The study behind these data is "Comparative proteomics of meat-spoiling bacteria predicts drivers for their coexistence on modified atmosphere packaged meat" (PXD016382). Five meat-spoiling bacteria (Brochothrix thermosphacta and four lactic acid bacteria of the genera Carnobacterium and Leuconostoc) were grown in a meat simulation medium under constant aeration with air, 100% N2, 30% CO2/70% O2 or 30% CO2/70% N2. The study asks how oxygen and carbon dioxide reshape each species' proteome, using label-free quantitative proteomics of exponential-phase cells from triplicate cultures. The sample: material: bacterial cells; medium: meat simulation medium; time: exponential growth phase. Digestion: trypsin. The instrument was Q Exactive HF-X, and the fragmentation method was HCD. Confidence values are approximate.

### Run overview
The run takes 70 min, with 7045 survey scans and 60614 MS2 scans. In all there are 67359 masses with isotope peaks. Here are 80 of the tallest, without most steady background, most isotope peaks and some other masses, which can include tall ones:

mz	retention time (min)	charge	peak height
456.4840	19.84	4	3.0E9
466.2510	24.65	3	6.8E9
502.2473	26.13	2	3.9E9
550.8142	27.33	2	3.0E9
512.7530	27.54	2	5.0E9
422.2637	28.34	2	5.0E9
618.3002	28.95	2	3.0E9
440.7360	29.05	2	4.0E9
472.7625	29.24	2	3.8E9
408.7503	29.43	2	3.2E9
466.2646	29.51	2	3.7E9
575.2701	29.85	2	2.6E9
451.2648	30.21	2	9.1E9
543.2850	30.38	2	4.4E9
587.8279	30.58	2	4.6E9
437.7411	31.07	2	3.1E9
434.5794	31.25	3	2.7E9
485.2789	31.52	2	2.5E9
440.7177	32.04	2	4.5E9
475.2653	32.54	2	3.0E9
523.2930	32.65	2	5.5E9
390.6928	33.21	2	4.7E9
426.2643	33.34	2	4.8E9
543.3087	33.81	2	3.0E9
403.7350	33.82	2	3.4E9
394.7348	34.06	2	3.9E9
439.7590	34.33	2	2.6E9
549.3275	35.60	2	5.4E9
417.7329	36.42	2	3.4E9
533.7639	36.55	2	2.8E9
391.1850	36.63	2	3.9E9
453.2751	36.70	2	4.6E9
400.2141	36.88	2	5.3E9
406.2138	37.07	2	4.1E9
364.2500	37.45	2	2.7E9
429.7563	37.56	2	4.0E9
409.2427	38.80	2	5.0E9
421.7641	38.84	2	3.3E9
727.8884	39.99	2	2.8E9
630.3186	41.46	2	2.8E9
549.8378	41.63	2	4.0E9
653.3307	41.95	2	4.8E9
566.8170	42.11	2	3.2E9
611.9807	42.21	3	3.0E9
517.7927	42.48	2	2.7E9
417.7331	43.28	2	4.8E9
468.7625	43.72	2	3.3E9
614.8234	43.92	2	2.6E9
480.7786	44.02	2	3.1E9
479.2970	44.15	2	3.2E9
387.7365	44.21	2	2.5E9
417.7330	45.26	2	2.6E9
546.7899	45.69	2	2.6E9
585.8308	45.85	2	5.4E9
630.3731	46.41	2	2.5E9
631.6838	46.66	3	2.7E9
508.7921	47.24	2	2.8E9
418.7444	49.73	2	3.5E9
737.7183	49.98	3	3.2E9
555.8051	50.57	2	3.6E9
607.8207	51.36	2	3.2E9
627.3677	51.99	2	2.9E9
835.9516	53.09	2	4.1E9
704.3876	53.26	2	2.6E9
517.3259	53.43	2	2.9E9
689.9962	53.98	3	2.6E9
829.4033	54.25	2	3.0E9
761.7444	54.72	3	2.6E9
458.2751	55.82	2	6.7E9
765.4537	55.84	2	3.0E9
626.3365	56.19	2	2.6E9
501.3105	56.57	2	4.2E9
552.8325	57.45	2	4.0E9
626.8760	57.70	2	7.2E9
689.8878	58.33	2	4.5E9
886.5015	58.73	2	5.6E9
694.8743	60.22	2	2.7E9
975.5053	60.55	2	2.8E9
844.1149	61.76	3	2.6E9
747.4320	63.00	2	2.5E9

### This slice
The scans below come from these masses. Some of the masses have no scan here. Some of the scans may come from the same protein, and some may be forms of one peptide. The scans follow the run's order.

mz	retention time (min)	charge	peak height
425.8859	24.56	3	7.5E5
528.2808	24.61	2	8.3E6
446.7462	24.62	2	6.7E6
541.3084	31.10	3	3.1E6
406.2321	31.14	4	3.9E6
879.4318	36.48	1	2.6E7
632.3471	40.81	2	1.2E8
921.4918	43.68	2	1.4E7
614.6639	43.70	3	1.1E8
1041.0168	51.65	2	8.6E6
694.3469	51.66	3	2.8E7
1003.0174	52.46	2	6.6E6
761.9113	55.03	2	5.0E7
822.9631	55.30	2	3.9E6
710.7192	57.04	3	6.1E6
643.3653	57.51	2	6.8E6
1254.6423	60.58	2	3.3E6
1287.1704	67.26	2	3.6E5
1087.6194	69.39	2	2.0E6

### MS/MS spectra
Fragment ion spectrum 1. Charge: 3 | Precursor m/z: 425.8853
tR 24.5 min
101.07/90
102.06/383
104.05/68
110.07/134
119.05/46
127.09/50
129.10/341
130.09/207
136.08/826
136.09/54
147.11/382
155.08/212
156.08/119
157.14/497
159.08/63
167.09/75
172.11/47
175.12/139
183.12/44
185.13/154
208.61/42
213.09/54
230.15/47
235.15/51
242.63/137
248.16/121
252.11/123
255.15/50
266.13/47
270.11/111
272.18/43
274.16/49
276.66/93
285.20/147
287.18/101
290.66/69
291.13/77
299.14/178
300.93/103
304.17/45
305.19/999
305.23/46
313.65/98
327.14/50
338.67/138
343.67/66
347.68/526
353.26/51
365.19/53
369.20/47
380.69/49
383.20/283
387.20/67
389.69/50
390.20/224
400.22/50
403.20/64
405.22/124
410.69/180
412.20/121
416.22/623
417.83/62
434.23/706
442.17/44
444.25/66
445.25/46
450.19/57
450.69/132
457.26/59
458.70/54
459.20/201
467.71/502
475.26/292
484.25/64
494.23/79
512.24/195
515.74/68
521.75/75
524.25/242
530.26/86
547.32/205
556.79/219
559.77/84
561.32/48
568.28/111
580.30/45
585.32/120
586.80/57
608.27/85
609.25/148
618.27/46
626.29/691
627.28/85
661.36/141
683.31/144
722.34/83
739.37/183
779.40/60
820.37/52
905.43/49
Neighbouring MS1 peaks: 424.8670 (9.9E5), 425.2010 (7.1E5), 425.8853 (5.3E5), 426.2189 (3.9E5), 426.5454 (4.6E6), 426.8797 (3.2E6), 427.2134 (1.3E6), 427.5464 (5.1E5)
Peak assignments:
mz,ion
101.07,imm Q
110.07,imm H
136.08,imm Y
175.12,y1
255.15,y2-NH3
272.18,y2
299.14,a2
327.14,b2
390.20,y6²⁺
457.26,y4
475.26,y8²⁺
494.23,b8-NH3²⁺
556.79,y9²⁺
585.32,y5
779.40,y6
Putative peptide: YYVAH[+57.0215]QANPR (likely, 75%)
From: Amino acid ABC transporter substrate-binding protein (KIJ12_09065, A0A9Q3SYQ5), if the peptide is right

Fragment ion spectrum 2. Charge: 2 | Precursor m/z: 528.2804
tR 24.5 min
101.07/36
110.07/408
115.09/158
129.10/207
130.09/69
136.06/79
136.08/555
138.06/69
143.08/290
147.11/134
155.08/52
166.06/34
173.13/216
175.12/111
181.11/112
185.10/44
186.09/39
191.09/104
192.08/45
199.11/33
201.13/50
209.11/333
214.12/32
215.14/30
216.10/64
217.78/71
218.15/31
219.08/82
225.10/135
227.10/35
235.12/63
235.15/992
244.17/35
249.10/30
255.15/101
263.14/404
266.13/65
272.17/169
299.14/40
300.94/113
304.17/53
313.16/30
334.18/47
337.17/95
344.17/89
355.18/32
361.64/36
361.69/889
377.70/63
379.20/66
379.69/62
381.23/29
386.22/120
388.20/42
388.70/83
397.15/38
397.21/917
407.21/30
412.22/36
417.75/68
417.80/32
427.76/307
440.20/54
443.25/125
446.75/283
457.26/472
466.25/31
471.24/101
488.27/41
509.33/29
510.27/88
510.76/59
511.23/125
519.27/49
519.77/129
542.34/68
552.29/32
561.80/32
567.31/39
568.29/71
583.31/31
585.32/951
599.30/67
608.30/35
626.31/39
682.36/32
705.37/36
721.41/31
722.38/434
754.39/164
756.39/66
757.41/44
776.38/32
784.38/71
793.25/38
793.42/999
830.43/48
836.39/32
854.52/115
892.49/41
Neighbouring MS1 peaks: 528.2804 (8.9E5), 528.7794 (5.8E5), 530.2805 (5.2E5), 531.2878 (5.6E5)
Peak assignments:
mz,ion
101.07,imm Q
110.07,imm H
136.08,imm Y
175.12,y1
181.11,internal-AH-CO
186.09,internal-AN
209.11,internal-AH
235.15,a2
255.15,y2-NH3
263.14,b2
266.13,internal-HQ
272.17,y2
334.18,b3
337.17,internal-AHQ
361.69,y6²⁺
386.22,y3
388.70,y7-NH3²⁺
397.21,y7²⁺
443.25,a4
446.75,y8²⁺
457.26,y4
471.24,b4
519.27,parent-H2O²⁺
519.77,parent-NH3²⁺
568.29,y5-NH3
585.32,y5
599.30,b5
722.38,y6
756.39,a7
784.38,b7
793.42,y7
892.49,y8
Putative peptide: YVAHQANPR (near certain, 99%)
From: Amino acid ABC transporter substrate-binding protein (KIJ12_09065, A0A9Q3SYQ5)

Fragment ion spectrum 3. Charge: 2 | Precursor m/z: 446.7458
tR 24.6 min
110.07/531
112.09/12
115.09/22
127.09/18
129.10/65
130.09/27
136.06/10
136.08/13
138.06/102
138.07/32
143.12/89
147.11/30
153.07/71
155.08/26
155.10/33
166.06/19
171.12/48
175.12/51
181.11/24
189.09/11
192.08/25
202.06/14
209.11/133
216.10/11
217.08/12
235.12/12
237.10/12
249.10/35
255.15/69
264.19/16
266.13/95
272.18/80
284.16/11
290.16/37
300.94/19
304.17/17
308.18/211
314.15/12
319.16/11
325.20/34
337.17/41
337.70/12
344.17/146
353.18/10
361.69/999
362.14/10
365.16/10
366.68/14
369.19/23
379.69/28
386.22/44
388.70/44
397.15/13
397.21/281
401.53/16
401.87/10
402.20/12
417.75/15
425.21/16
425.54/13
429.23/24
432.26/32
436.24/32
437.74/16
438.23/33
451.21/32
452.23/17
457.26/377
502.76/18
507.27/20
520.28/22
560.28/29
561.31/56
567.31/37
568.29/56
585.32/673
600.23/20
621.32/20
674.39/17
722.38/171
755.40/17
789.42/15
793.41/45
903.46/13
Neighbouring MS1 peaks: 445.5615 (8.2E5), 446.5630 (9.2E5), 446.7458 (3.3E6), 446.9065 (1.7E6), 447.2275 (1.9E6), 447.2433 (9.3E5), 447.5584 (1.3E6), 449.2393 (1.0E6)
Compared with scan 2, this peptide measures about 163.07 Da lighter. The two peak together, so the shorter may have broken off the longer in the ion source. Recurring here: that scan's y2, y3, y4, y5, y6, y6²⁺, y7 and y7²⁺. Moved by the same mass: that scan's b3 to 171.12 (b2 here), b4 to 308.18 (b3 here), b5 to 436.24 (b4 here), b7 to 621.32 (b6 here).
Peak assignments:
mz,ion
110.07,imm H
112.09,imm R-NH3
143.12,a2
171.12,b2
175.12,y1
181.11,internal-AH-CO
209.11,internal-AH
255.15,y2-NH3
266.13,internal-HQ
272.18,y2
290.16,b3-H2O
308.18,b3
314.15,internal-QAN
337.17,internal-AHQ
353.18,y6-NH3²⁺
361.69,y6²⁺
369.19,y3-NH3
386.22,y3
388.70,y7-NH3²⁺
397.21,y7²⁺
436.24,b4
437.74,parent-H2O²⁺
438.23,parent-NH3²⁺
451.21,internal-HQAN
457.26,y4
507.27,b5
568.29,y5-NH3
585.32,y5
621.32,b6
722.38,y6
793.41,y7
Putative peptide: VAHQANPR (near certain, 99%)
From: Amino acid ABC transporter substrate-binding protein (KIJ12_09065, A0A9Q3SYQ5)

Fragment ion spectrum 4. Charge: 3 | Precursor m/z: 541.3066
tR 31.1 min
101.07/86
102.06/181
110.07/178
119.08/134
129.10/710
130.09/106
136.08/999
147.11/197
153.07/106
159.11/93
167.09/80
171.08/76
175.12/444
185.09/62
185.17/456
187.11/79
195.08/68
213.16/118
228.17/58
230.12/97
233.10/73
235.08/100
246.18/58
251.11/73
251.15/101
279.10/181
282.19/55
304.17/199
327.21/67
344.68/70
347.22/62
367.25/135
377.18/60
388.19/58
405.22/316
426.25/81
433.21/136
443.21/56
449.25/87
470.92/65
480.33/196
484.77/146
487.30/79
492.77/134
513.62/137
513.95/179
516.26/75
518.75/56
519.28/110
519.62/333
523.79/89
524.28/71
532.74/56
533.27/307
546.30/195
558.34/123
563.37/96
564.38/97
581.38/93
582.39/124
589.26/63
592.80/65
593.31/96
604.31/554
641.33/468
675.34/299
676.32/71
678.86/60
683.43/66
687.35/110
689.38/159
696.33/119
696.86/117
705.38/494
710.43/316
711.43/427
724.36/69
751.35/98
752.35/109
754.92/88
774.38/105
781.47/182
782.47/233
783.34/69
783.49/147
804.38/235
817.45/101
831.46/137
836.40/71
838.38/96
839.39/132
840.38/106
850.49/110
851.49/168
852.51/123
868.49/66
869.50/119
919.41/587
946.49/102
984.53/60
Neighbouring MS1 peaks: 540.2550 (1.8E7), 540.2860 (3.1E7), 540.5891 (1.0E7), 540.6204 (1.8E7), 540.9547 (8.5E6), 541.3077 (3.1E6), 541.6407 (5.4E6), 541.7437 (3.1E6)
Peak assignments:
mz,ion
101.07,imm Q
102.06,imm E
110.07,imm H
175.12,y1
185.17,a2
213.16,b2
327.21,internal-KPT
487.30,y4
524.28,b9-NH3²⁺
533.27,y9-H2O²⁺
558.34,y5
592.80,y10²⁺
641.33,y11²⁺
689.38,y6
696.86,y12-NH3²⁺
705.38,y12²⁺
754.92,y13²⁺
817.45,y7
946.49,y8
Putative peptide: IVKPTHEQMAQIAR (near certain, 99%)
From: Thioredoxin family protein (KIJ12_01835, A0A9Q3XUU1)
Probable second peptide in the scan: RPIITEASM[+15.9949]AQTER, charge 3, m/z 540.29; its peaks: y2 304.17, b3 367.25, y3 405.22, b4 480.33, b5 581.38, y5 604.31, b6 710.43, y6 751.35, y7 838.38

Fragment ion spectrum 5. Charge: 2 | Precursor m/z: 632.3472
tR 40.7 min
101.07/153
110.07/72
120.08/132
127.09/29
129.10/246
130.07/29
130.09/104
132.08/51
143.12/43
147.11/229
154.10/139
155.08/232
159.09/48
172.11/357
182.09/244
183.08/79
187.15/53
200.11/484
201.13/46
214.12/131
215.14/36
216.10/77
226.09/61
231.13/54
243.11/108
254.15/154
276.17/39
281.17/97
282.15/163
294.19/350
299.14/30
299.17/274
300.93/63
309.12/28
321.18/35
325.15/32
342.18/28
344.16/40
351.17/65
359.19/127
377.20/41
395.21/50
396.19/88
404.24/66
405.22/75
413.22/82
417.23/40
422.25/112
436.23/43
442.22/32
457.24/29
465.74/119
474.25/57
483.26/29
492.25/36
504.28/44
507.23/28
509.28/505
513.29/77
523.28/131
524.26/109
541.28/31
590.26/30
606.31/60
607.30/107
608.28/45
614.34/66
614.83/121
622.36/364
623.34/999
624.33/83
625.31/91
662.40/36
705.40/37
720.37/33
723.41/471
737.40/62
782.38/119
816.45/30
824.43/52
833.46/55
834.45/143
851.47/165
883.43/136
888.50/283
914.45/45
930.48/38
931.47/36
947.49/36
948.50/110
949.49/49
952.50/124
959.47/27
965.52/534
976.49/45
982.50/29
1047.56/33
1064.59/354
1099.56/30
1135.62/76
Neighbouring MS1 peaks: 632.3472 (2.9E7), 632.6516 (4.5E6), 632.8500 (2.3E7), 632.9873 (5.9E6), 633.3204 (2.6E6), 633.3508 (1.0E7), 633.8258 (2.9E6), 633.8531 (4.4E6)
Peak assignments:
mz,ion
101.07,a1
120.08,imm F
129.10,y1-H2O
130.09,y1-NH3
147.11,y1
172.11,a2
182.09,b2-H2O
183.08,b2-NH3
187.15,internal-TL-CO
200.11,b2
201.13,internal-LS
214.12,internal-VN
215.14,internal-TL
216.10,internal-SQ
243.11,internal-NQ
276.17,y2-H2O
281.17,b3-H2O
282.15,b3-NH3
294.19,y2
299.17,b3
342.18,internal-VNQ
344.16,internal-NQT
395.21,b4-H2O
396.19,b4-NH3
404.24,y3-H2O
405.22,y3-NH3
413.22,b4
417.23,y7-H2O²⁺
422.25,y3
474.25,y8-H2O²⁺
483.26,y8²⁺
492.25,y4-NH3
509.28,y4
513.29,a5
524.26,b5-NH3
541.28,b5
622.36,y5
623.34,parent-H2O²⁺
625.31,b6-NH3
705.40,y6-H2O
723.41,y6
737.40,b7-H2O
824.43,b8-H2O
833.46,y7-H2O
834.45,y7-NH3
851.47,y7
948.50,y8-NH3
952.50,b9-H2O
965.52,y8
1047.56,y9-NH3
1064.59,y9
1099.56,b10-H2O
1135.62,y10
Putative peptide: QAVNQTLSQFK (near certain, 99%)
From: Amino acid ABC transporter substrate-binding protein (KIJ12_09065, A0A9Q3SYQ5)

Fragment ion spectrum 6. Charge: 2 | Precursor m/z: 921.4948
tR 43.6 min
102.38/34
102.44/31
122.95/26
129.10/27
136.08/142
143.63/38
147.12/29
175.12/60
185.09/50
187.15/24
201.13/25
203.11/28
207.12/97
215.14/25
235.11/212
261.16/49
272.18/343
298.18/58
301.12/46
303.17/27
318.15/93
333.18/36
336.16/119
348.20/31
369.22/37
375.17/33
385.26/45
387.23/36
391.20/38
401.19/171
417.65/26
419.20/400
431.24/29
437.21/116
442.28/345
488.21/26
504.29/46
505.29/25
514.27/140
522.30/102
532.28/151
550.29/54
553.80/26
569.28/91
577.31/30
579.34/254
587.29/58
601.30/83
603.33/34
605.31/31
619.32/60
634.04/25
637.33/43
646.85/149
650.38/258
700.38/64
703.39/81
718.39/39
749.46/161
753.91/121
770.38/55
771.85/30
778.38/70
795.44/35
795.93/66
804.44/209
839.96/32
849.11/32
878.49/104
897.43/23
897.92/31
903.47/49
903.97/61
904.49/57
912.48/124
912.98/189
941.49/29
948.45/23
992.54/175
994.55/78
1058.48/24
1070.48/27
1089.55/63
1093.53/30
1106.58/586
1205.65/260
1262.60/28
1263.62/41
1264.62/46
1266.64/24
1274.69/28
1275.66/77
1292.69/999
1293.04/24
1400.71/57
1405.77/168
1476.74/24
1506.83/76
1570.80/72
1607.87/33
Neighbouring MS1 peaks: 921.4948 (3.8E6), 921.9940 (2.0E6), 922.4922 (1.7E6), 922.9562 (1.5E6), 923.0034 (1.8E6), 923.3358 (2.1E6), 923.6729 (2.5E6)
Peak assignments:
mz,ion
136.08,imm Y
175.12,y1
185.09,internal-TT-H2O
187.15,internal-TI-CO
201.13,internal-IS
203.11,internal-TT
207.12,a2
215.14,internal-TI
235.11,b2
272.18,y2
318.15,b3-H2O
336.16,b3
385.26,y3
387.23,internal-ATTI
419.20,b4-H2O
431.24,y8-NH3²⁺
437.21,b4
442.28,y4
522.30,a5
532.28,b5-H2O
550.29,b5
553.80,y10²⁺
579.34,y5
603.33,y11²⁺
619.32,b6-H2O
637.33,b6
646.85,y12²⁺
650.38,y6
703.39,y13²⁺
718.39,b7-H2O
749.46,y7
753.91,y14²⁺
795.44,y15-H2O²⁺
795.93,y15-NH3²⁺
804.44,y15²⁺
839.96,y16²⁺
878.49,y8
912.48,parent-H2O²⁺
912.98,parent-NH3²⁺
992.54,y9
1089.55,y10-NH3
1093.53,b10
1106.58,y10
1205.65,y11
1274.69,y12-H2O
1275.66,y12-NH3
1292.69,y12
1400.71,b13
1405.77,y13
1506.83,y14
1570.80,b15
1607.87,y15
Putative peptide: YATTISVNNEVAHGLPR (near certain, 99%)
From: Methionine aminopeptidase (map, A0A9Q3SUJ8)

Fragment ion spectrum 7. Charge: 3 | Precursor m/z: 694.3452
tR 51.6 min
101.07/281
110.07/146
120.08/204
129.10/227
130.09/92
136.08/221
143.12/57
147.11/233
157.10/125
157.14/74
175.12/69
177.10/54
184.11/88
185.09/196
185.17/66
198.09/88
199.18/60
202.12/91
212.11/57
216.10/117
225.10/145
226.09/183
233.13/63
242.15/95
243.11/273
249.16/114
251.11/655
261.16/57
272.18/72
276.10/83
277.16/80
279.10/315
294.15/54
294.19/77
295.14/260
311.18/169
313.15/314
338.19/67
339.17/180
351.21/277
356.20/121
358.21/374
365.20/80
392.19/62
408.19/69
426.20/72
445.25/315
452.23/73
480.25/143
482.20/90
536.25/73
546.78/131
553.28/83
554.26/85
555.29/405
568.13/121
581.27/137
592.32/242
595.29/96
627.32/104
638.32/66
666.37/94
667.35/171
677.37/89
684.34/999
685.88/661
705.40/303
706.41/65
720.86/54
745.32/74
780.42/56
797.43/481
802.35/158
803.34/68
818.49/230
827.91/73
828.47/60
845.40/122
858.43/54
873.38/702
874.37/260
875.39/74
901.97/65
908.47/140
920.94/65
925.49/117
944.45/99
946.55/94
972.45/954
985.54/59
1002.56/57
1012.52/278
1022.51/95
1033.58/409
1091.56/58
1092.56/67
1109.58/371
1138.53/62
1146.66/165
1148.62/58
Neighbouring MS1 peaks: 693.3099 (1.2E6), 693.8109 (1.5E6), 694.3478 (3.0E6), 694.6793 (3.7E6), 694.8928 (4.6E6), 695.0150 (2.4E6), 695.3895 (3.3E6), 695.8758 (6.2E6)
Peak assignments:
mz,ion
101.07,imm Q
110.07,imm H
120.08,imm F
129.10,y1-H2O
130.09,y1-NH3
136.08,imm Y
147.11,y1
157.10,internal-PS-CO
185.09,internal-PS
198.09,internal-SQ-H2O
216.10,internal-SQ
225.10,internal-SH
242.15,internal-QI
251.11,a2
277.16,y2-NH3
279.10,b2
294.19,y2
295.14,internal-PSQ-H2O
313.15,internal-PSQ
351.21,y3
365.20,internal-HGAV
392.19,b3
480.25,y4
546.78,y10-NH3²⁺
555.29,y10²⁺
627.32,y5
684.34,y6
797.43,y7
802.35,b7
845.40,a8
873.38,b8
901.97,y17²⁺
908.47,y8-NH3
925.49,y8
972.45,b9
1012.52,y9
1109.58,y10
1138.53,b11-H2O
Putative peptide: DYIESHGAVPSQIGFEGFK (near certain, 99%)
From: Methionine aminopeptidase (map, A0A9Q3SUJ8)
Probable second peptide in the scan: QNISQIIFSPNK, charge 2, m/z 694.89; its peaks: b2 243.11, y2 261.16, b3 356.20, y3 358.21, y4 445.25, y5 592.32, y6 705.40, y7 818.49, y8 946.55, y9 1033.58, y10 1146.66

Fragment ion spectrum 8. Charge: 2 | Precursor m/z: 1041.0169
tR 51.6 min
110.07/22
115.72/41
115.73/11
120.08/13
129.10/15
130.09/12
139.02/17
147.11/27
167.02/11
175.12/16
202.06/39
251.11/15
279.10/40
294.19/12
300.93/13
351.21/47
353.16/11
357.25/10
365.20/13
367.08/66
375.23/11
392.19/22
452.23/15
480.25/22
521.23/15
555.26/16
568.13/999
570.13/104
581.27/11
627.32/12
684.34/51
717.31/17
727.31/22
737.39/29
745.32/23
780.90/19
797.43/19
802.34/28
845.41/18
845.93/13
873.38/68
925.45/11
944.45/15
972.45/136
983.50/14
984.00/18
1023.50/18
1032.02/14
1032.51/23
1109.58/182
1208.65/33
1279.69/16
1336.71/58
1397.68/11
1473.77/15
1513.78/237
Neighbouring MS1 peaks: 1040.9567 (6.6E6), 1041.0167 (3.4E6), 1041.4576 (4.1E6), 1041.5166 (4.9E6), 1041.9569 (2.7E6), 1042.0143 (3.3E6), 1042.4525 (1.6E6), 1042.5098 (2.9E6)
Same neutral mass as scan 7, at another charge and at about the same time. Shared peaks include scan 7's y1, y2, y3, y4, y5, y6, y7 and y10.
Peak assignments:
mz,ion
110.07,imm H
120.08,imm F
129.10,y1-H2O
130.09,y1-NH3
147.11,y1
251.11,a2
279.10,b2
294.19,y2
351.21,y3
353.16,internal-SHGA
365.20,internal-HGAV
392.19,b3
480.25,y4
521.23,b4
627.32,y5
684.34,y6
727.31,b6-H2O
737.39,y14²⁺
745.32,b6
780.90,y15²⁺
797.43,y7
802.34,b7
873.38,b8
972.45,b9
983.50,y18²⁺
984.00,y18²⁺ iso1
1032.02,parent-H2O²⁺
1032.51,parent-NH3²⁺
1109.58,y10
1208.65,y11
1279.69,y12
1336.71,y13
1397.68,b13
1473.77,y14
Putative peptide: DYIESHGAVPSQIGFEGFK (near certain, 99%)
From: Methionine aminopeptidase (map, A0A9Q3SUJ8)

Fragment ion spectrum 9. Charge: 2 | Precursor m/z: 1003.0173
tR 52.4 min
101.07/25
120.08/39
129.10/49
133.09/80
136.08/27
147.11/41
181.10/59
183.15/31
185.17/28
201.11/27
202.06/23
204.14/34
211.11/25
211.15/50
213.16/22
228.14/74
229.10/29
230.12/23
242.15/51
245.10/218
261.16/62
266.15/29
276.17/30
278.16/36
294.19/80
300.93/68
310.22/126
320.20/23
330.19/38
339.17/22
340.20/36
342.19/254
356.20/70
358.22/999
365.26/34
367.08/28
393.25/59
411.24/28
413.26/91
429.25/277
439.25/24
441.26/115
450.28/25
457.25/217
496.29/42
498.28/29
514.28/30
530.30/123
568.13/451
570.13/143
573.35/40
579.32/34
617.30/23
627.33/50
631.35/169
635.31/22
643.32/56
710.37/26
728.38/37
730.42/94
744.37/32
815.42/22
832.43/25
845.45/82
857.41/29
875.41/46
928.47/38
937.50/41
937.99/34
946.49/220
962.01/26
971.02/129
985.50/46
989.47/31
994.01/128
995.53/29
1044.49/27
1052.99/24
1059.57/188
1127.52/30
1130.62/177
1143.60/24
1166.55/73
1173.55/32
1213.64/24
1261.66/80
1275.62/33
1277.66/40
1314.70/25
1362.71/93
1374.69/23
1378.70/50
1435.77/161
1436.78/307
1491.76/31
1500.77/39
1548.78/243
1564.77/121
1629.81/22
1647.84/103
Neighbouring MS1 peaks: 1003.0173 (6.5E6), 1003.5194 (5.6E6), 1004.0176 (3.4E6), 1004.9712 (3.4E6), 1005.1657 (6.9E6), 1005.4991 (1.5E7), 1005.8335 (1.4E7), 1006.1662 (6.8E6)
Peak assignments:
mz,ion
129.10,y1-H2O
147.11,y1
201.11,a2
204.14,y2
229.10,b2
261.16,y3
310.22,internal-PLV
340.20,y4-H2O
342.19,b3
358.22,y4
413.26,a4
429.25,y5
441.26,b4
496.29,internal-PLVGE
498.28,b5
530.30,y6
627.33,b6
631.35,y7
710.37,b7-H2O
728.38,b7
730.42,y8
832.43,y17²⁺
845.45,y9
857.41,b8-H2O
875.41,b8
937.50,y19²⁺
946.49,y10
971.02,parent-CH4SO²⁺
994.01,parent-H2O²⁺
1059.57,y11
1130.62,y12
1275.62,b12
1277.66,y13
1374.69,b13
1378.70,y14
1500.77,y16-CH4SO
1564.77,y16
1629.81,b16-H2O
1647.84,b16
Putative peptide: MPLVGETM[+15.9949]ALTDVTTAPGGK (very likely, 95%)
From: Ribokinase (rbsK, A0ABM9UYE5)

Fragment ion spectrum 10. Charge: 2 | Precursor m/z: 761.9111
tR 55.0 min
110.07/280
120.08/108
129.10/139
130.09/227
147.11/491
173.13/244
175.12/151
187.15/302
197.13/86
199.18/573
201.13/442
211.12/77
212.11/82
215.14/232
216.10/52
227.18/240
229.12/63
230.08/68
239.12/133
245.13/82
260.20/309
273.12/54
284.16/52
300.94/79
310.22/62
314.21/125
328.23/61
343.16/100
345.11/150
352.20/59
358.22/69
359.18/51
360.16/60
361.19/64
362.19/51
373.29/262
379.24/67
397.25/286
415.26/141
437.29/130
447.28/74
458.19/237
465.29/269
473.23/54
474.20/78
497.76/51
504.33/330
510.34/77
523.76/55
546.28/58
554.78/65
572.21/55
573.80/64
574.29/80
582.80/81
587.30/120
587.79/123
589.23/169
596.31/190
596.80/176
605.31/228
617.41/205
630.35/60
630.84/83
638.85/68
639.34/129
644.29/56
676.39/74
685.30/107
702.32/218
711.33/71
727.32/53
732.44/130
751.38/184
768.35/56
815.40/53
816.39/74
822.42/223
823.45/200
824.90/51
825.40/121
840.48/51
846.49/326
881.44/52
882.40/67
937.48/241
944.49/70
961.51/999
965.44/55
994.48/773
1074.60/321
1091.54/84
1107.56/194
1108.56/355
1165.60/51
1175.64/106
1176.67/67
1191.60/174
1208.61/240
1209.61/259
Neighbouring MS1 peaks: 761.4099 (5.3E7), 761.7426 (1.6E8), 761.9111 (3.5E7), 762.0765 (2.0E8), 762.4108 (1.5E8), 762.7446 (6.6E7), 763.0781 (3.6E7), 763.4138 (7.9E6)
Peak assignments:
mz,ion
120.08,imm F
173.13,a2
175.12,y1
201.13,b2
273.12,y2-NH3
314.21,b3
361.19,y3
397.25,b4-H2O
415.26,b4
510.34,b5-H2O
751.38,y7
822.42,y8
994.48,y10
1107.56,y11
1108.56,y11 iso1
1208.61,y12
1209.61,y12 iso1
Putative peptide: SIITLGDAGSFVADR via the M+1 peak (near certain, 99%)
From: Ribokinase (rbsK, A0ABM9UYE5)

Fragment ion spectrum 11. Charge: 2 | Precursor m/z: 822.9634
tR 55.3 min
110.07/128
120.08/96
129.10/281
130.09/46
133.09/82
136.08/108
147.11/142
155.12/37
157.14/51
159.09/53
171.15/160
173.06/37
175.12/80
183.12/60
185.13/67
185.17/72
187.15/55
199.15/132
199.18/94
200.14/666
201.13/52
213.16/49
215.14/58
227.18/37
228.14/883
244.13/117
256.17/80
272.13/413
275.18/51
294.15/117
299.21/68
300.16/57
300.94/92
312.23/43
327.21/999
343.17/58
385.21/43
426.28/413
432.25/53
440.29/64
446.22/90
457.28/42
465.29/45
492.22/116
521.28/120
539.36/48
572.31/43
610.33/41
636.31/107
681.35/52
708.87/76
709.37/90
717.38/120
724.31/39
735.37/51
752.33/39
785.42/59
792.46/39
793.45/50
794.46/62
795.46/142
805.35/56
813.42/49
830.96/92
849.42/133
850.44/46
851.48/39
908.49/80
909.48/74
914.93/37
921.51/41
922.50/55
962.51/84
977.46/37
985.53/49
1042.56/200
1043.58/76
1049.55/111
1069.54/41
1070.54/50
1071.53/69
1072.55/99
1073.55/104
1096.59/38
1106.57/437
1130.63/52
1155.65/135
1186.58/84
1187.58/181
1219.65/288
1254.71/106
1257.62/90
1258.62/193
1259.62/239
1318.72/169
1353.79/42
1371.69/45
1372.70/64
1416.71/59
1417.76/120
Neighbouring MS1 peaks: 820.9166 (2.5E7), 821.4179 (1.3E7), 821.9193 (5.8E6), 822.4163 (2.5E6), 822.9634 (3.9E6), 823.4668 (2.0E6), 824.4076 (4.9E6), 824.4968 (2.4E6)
Peak assignments:
mz,ion
129.10,y1-H2O
130.09,y1-NH3
147.11,y1
171.15,internal-VV-CO
183.12,internal-SL-H2O
185.17,internal-IV-CO
199.15,internal-VV
200.14,a2
201.13,internal-SL
213.16,internal-IV
228.14,b2
294.15,y2
299.21,a3
312.23,internal-IVV
327.21,b3
343.17,internal-DNI
426.28,b4
457.28,y4-CH4SO
521.28,y4
572.31,y5-CH4SO
610.33,y11²⁺
636.31,y5
735.37,y6
785.42,y7-CH4SO
849.42,y7
962.51,y8
1042.56,y10-CH4SO
1049.55,y9
1106.57,y10
1155.65,y11-CH4SO
1219.65,y11
1318.72,y12
1353.79,y13-CH4SO
Putative peptide: NIVVLGSLNVDNIM[+15.9949]K (near certain, 99%)
From: Ribokinase (rbsK, A0ABM9UYE5)

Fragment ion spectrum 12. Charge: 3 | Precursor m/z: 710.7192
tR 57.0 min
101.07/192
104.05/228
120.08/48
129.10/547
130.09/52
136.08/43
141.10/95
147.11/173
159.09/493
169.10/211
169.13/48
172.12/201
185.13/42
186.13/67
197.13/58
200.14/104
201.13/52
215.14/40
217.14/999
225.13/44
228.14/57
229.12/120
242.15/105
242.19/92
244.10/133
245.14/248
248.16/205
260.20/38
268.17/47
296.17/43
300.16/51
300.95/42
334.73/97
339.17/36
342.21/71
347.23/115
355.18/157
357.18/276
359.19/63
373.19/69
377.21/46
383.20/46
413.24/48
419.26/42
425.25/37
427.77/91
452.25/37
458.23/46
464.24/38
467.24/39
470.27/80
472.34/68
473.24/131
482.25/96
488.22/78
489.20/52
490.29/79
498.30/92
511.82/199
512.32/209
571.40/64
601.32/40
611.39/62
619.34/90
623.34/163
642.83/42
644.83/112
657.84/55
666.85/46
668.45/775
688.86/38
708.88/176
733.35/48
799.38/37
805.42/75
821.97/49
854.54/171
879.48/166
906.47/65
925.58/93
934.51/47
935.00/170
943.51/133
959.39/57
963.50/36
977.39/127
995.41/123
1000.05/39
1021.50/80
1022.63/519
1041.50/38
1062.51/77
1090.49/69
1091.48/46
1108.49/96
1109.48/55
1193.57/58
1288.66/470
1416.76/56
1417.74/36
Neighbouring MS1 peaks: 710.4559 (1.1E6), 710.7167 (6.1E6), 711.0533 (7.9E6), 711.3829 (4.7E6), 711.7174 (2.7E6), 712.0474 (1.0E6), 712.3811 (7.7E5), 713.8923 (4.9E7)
Peak assignments:
mz,ion
101.07,imm Q
104.05,imm M
129.10,y1-H2O
130.09,y1-NH3
147.11,y1
159.09,imm W
217.14,a2
245.14,b2
248.16,y2
268.17,internal-PGI
342.21,internal-DLI
355.18,b3-H2O
357.18,internal-LQD
373.19,b3
377.21,y3
383.20,internal-PGID
470.27,internal-LQDL
488.22,b4
490.29,y4
619.34,y5
644.83,y11²⁺
708.88,y12²⁺
805.42,y6
821.97,y14²⁺
879.48,y15²⁺
906.47,y7
934.51,y16-H2O²⁺
935.00,y16-NH3²⁺
943.51,y16²⁺
1000.05,y17²⁺
1021.50,y8
1288.66,y11
1416.76,y12
Putative peptide: MLQDLIKPGIDTWEIETK (near certain, 99%)
From: Methionine aminopeptidase (map, A0A9Q3SUJ8)

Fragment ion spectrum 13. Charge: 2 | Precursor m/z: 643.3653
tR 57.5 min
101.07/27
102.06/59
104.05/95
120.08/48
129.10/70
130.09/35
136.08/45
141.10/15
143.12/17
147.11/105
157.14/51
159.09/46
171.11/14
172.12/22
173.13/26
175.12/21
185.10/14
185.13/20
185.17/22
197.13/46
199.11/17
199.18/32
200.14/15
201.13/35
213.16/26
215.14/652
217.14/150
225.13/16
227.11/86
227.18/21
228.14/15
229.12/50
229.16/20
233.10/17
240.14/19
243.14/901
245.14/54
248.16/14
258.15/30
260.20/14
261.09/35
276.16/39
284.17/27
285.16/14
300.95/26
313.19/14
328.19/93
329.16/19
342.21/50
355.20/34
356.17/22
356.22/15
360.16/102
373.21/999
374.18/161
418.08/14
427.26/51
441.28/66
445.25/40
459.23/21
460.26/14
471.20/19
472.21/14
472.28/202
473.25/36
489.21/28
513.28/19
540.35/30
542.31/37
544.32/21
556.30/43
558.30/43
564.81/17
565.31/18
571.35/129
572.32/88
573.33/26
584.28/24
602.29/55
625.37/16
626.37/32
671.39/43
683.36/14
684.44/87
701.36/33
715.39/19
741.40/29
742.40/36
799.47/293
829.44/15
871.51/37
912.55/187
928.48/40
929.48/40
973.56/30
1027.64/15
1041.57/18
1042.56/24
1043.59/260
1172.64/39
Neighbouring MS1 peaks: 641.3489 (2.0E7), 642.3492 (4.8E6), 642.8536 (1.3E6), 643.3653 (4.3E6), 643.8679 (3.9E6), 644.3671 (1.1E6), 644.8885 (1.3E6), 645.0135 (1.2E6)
Peak assignments:
mz,ion
102.06,imm E
104.05,imm M
129.10,y1-H2O
130.09,y1-NH3
147.11,y1
185.17,internal-IV-CO
197.13,internal-VP
199.11,internal-PE-CO
201.13,internal-DI-CO
213.16,internal-IV
215.14,a2
217.14,internal-IM-CO
225.13,b2-H2O
227.11,internal-PE
229.12,internal-DI
243.14,b2
245.14,internal-IM
258.15,y2-H2O
276.16,y2
328.19,internal-DIV
355.20,y3-H2O
356.17,internal-EIM-H2O
356.22,b3
360.16,internal-IMD
373.21,y3
374.18,internal-EIM
427.26,internal-DIVV
459.23,internal-MDIV
472.28,y4
473.25,internal-IMDI
489.21,internal-EIMD
571.35,y5
584.28,b5-H2O
602.29,b5
684.44,y6
799.47,y7
1043.59,y9
1172.64,y10
Putative peptide: LEIMDIVVPEK (near certain, 99%)
From: Uncharacterized protein (KIJ12_01780, A0A9Q3SXH2)

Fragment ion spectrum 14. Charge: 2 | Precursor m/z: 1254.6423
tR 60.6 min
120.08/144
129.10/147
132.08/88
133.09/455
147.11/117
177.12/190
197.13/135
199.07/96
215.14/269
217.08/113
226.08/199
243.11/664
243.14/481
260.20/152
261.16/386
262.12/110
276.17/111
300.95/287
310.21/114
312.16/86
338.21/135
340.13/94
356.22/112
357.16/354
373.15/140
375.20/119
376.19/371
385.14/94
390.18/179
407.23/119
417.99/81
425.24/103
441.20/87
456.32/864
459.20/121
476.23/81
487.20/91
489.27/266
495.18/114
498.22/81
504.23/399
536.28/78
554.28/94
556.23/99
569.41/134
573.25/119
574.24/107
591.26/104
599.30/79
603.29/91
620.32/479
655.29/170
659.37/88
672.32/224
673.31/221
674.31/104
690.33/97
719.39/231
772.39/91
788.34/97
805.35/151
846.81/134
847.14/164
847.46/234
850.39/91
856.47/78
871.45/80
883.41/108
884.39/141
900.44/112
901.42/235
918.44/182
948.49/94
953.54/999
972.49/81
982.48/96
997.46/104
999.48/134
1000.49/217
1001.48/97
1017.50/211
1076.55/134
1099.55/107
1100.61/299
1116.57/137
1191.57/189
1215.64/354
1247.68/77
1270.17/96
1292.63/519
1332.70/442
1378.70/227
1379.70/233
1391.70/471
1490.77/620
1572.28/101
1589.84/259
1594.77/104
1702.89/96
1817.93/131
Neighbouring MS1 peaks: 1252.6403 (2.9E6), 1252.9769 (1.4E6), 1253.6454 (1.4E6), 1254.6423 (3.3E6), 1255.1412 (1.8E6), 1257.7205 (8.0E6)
Peak assignments:
mz,ion
120.08,imm F
129.10,y1-H2O
147.11,y1
199.07,internal-TD-H2O
217.08,internal-TD
226.08,b2-NH3
243.11,b2
261.16,y2
262.12,internal-NF
340.13,b3-NH3
357.16,b3
376.19,y3
390.18,internal-QNF
476.23,a4
487.20,b4-NH3
489.27,y4
504.23,b4
573.25,b5-H2O
574.24,b5-NH3
591.26,b5
603.29,y5-NH3
620.32,y5
672.32,b6-H2O
673.31,b6-NH3
690.33,b6
719.39,y6
788.34,b7-NH3
805.35,b7
900.44,b8-H2O
901.42,b8-NH3
918.44,b8
948.49,y8
999.48,b9-H2O
1000.49,b9-NH3
1017.50,b9
1076.55,y9
1099.55,b10-NH3
1116.57,b10
1191.57,y10
1215.64,b11
1292.63,y11
1391.70,y12
1490.77,y13
1589.84,y14
1702.89,y15
1817.93,y16
Putative peptide: NQNFSVDLVVVTDQTQVMIDNK via the M+1 peak (near certain, 99%)
From: DUF2969 family protein (C122C_1537, A0A9Q3XSH0)

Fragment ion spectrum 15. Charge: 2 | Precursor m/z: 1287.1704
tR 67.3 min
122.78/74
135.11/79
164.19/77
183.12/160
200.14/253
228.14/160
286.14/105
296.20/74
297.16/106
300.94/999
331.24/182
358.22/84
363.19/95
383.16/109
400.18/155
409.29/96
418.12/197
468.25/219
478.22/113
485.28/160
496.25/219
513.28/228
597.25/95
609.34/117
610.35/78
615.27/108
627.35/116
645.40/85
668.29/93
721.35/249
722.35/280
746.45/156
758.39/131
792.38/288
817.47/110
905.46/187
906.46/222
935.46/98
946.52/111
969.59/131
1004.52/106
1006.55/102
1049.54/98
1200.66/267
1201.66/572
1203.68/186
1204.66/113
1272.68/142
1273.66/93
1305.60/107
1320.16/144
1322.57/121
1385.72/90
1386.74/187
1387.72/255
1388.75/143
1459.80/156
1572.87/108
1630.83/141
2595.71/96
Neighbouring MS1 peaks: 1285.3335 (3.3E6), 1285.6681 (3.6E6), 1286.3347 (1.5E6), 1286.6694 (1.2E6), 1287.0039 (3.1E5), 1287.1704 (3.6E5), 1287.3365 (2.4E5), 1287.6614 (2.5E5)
Peak assignments: -
Putative peptide: none found

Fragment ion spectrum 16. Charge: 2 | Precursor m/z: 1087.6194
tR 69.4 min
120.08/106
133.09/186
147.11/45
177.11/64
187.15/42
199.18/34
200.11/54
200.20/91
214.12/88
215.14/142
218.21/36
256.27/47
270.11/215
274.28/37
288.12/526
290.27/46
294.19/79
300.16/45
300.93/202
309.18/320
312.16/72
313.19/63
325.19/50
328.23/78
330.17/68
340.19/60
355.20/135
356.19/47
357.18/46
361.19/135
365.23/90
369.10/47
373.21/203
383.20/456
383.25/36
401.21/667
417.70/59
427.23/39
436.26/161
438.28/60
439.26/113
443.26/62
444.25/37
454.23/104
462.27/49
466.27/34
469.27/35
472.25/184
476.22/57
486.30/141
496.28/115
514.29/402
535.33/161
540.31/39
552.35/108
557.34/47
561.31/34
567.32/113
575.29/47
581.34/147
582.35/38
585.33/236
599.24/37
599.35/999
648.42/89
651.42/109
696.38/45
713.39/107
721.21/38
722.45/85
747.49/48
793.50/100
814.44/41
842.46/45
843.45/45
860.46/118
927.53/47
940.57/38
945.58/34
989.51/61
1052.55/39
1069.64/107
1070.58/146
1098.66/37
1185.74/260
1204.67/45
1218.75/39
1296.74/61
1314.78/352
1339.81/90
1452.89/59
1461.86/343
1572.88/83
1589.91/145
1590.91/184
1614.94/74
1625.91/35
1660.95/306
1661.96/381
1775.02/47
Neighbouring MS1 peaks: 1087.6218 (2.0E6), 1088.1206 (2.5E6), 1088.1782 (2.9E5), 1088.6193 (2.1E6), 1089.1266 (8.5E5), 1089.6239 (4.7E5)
Peak assignments:
mz,ion
120.08,imm F
147.11,y1
187.15,internal-TL-CO
200.11,internal-AQ
215.14,internal-TL
270.11,b3-H2O
288.12,b3
294.19,y2
312.16,internal-DTL-H2O
313.19,internal-IAQ
328.23,internal-TLI
330.17,internal-DTL
340.19,internal-PLE
365.23,y3
373.21,a4
383.20,b4-H2O
401.21,b4
436.26,y4
439.26,internal-EVPL
443.26,internal-DTLI
476.22,internal-AQFE
486.30,a5
496.28,b5-H2O
514.29,b5
535.33,y5
552.35,internal-PLEVI
557.34,a6
567.32,b6-H2O
585.33,b6
651.42,internal-PLEVIV
713.39,b7
747.49,y7
860.46,b8
989.51,b9
1069.64,y10-NH3
1185.74,y11
1314.78,y12
1461.86,y13
1572.88,y14-NH3
1589.91,y14
1590.91,y14 iso1
1660.95,y15
1661.96,y15 iso1
Putative peptide: ADTLIAQFEVPLEVIVAAFK (near certain, 99%)
From: Ribokinase (rbsK, A0ABM9UYE5)

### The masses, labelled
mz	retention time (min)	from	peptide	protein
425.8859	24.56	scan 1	YYVAH[+57.0215]QANPR (uncertain)	Amino acid ABC transporter substrate-binding protein (A0A9Q3SYQ5), if the peptide is right
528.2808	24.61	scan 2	YVAHQANPR	Amino acid ABC transporter substrate-binding protein (A0A9Q3SYQ5)
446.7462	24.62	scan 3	VAHQANPR	Amino acid ABC transporter substrate-binding protein (A0A9Q3SYQ5)
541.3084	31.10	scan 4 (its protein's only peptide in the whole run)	IVKPTHEQMAQIAR	Thioredoxin family protein (A0A9Q3XUU1) (rests on one peptide)
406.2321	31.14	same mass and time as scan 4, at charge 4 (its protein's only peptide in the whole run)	IVKPTHEQMAQIAR	Thioredoxin family protein (A0A9Q3XUU1) (rests on one peptide)
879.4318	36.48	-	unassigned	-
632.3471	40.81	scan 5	QAVNQTLSQFK	Amino acid ABC transporter substrate-binding protein (A0A9Q3SYQ5)
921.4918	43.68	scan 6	YATTISVNNEVAHGLPR	map
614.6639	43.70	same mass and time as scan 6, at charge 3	YATTISVNNEVAHGLPR	map
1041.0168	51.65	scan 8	DYIESHGAVPSQIGFEGFK	map
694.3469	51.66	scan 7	DYIESHGAVPSQIGFEGFK	map
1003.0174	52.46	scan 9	MPLVGETM[+15.9949]ALTDVTTAPGGK	rbsK
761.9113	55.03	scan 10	SIITLGDAGSFVADR via the M+1 peak	rbsK
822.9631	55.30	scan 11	NIVVLGSLNVDNIM[+15.9949]K	rbsK
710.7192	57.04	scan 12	MLQDLIKPGIDTWEIETK	map
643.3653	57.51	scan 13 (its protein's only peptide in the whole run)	LEIMDIVVPEK	Uncharacterized protein (A0A9Q3SXH2) (rests on one peptide)
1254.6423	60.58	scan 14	NQNFSVDLVVVTDQTQVMIDNK via the M+1 peak	DUF2969 family protein (A0A9Q3XSH0)
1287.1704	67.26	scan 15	unassigned	-
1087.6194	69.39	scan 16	ADTLIAQFEVPLEVIVAAFK	rbsK

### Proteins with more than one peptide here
- Scans 2, 3 and 5: 3 peptides of Amino acid ABC transporter substrate-binding protein (KIJ12_09065, A0A9Q3SYQ5). These scans cover residues 224-232 and 259-269 of its 284 residues. Scan 1 may belong here too.
- Scans 6, 7, 8 and 12: 3 peptides of Methionine aminopeptidase (map, A0A9Q3SUJ8). These scans cover residues 26-43 and 46-81 of its 262 residues.
- Scans 9, 10, 11 and 16: 4 peptides of Ribokinase (rbsK, A0ABM9UYE5). These scans cover residues 4-18, 22-41, 131-150 and 218-232 of its 303 residues.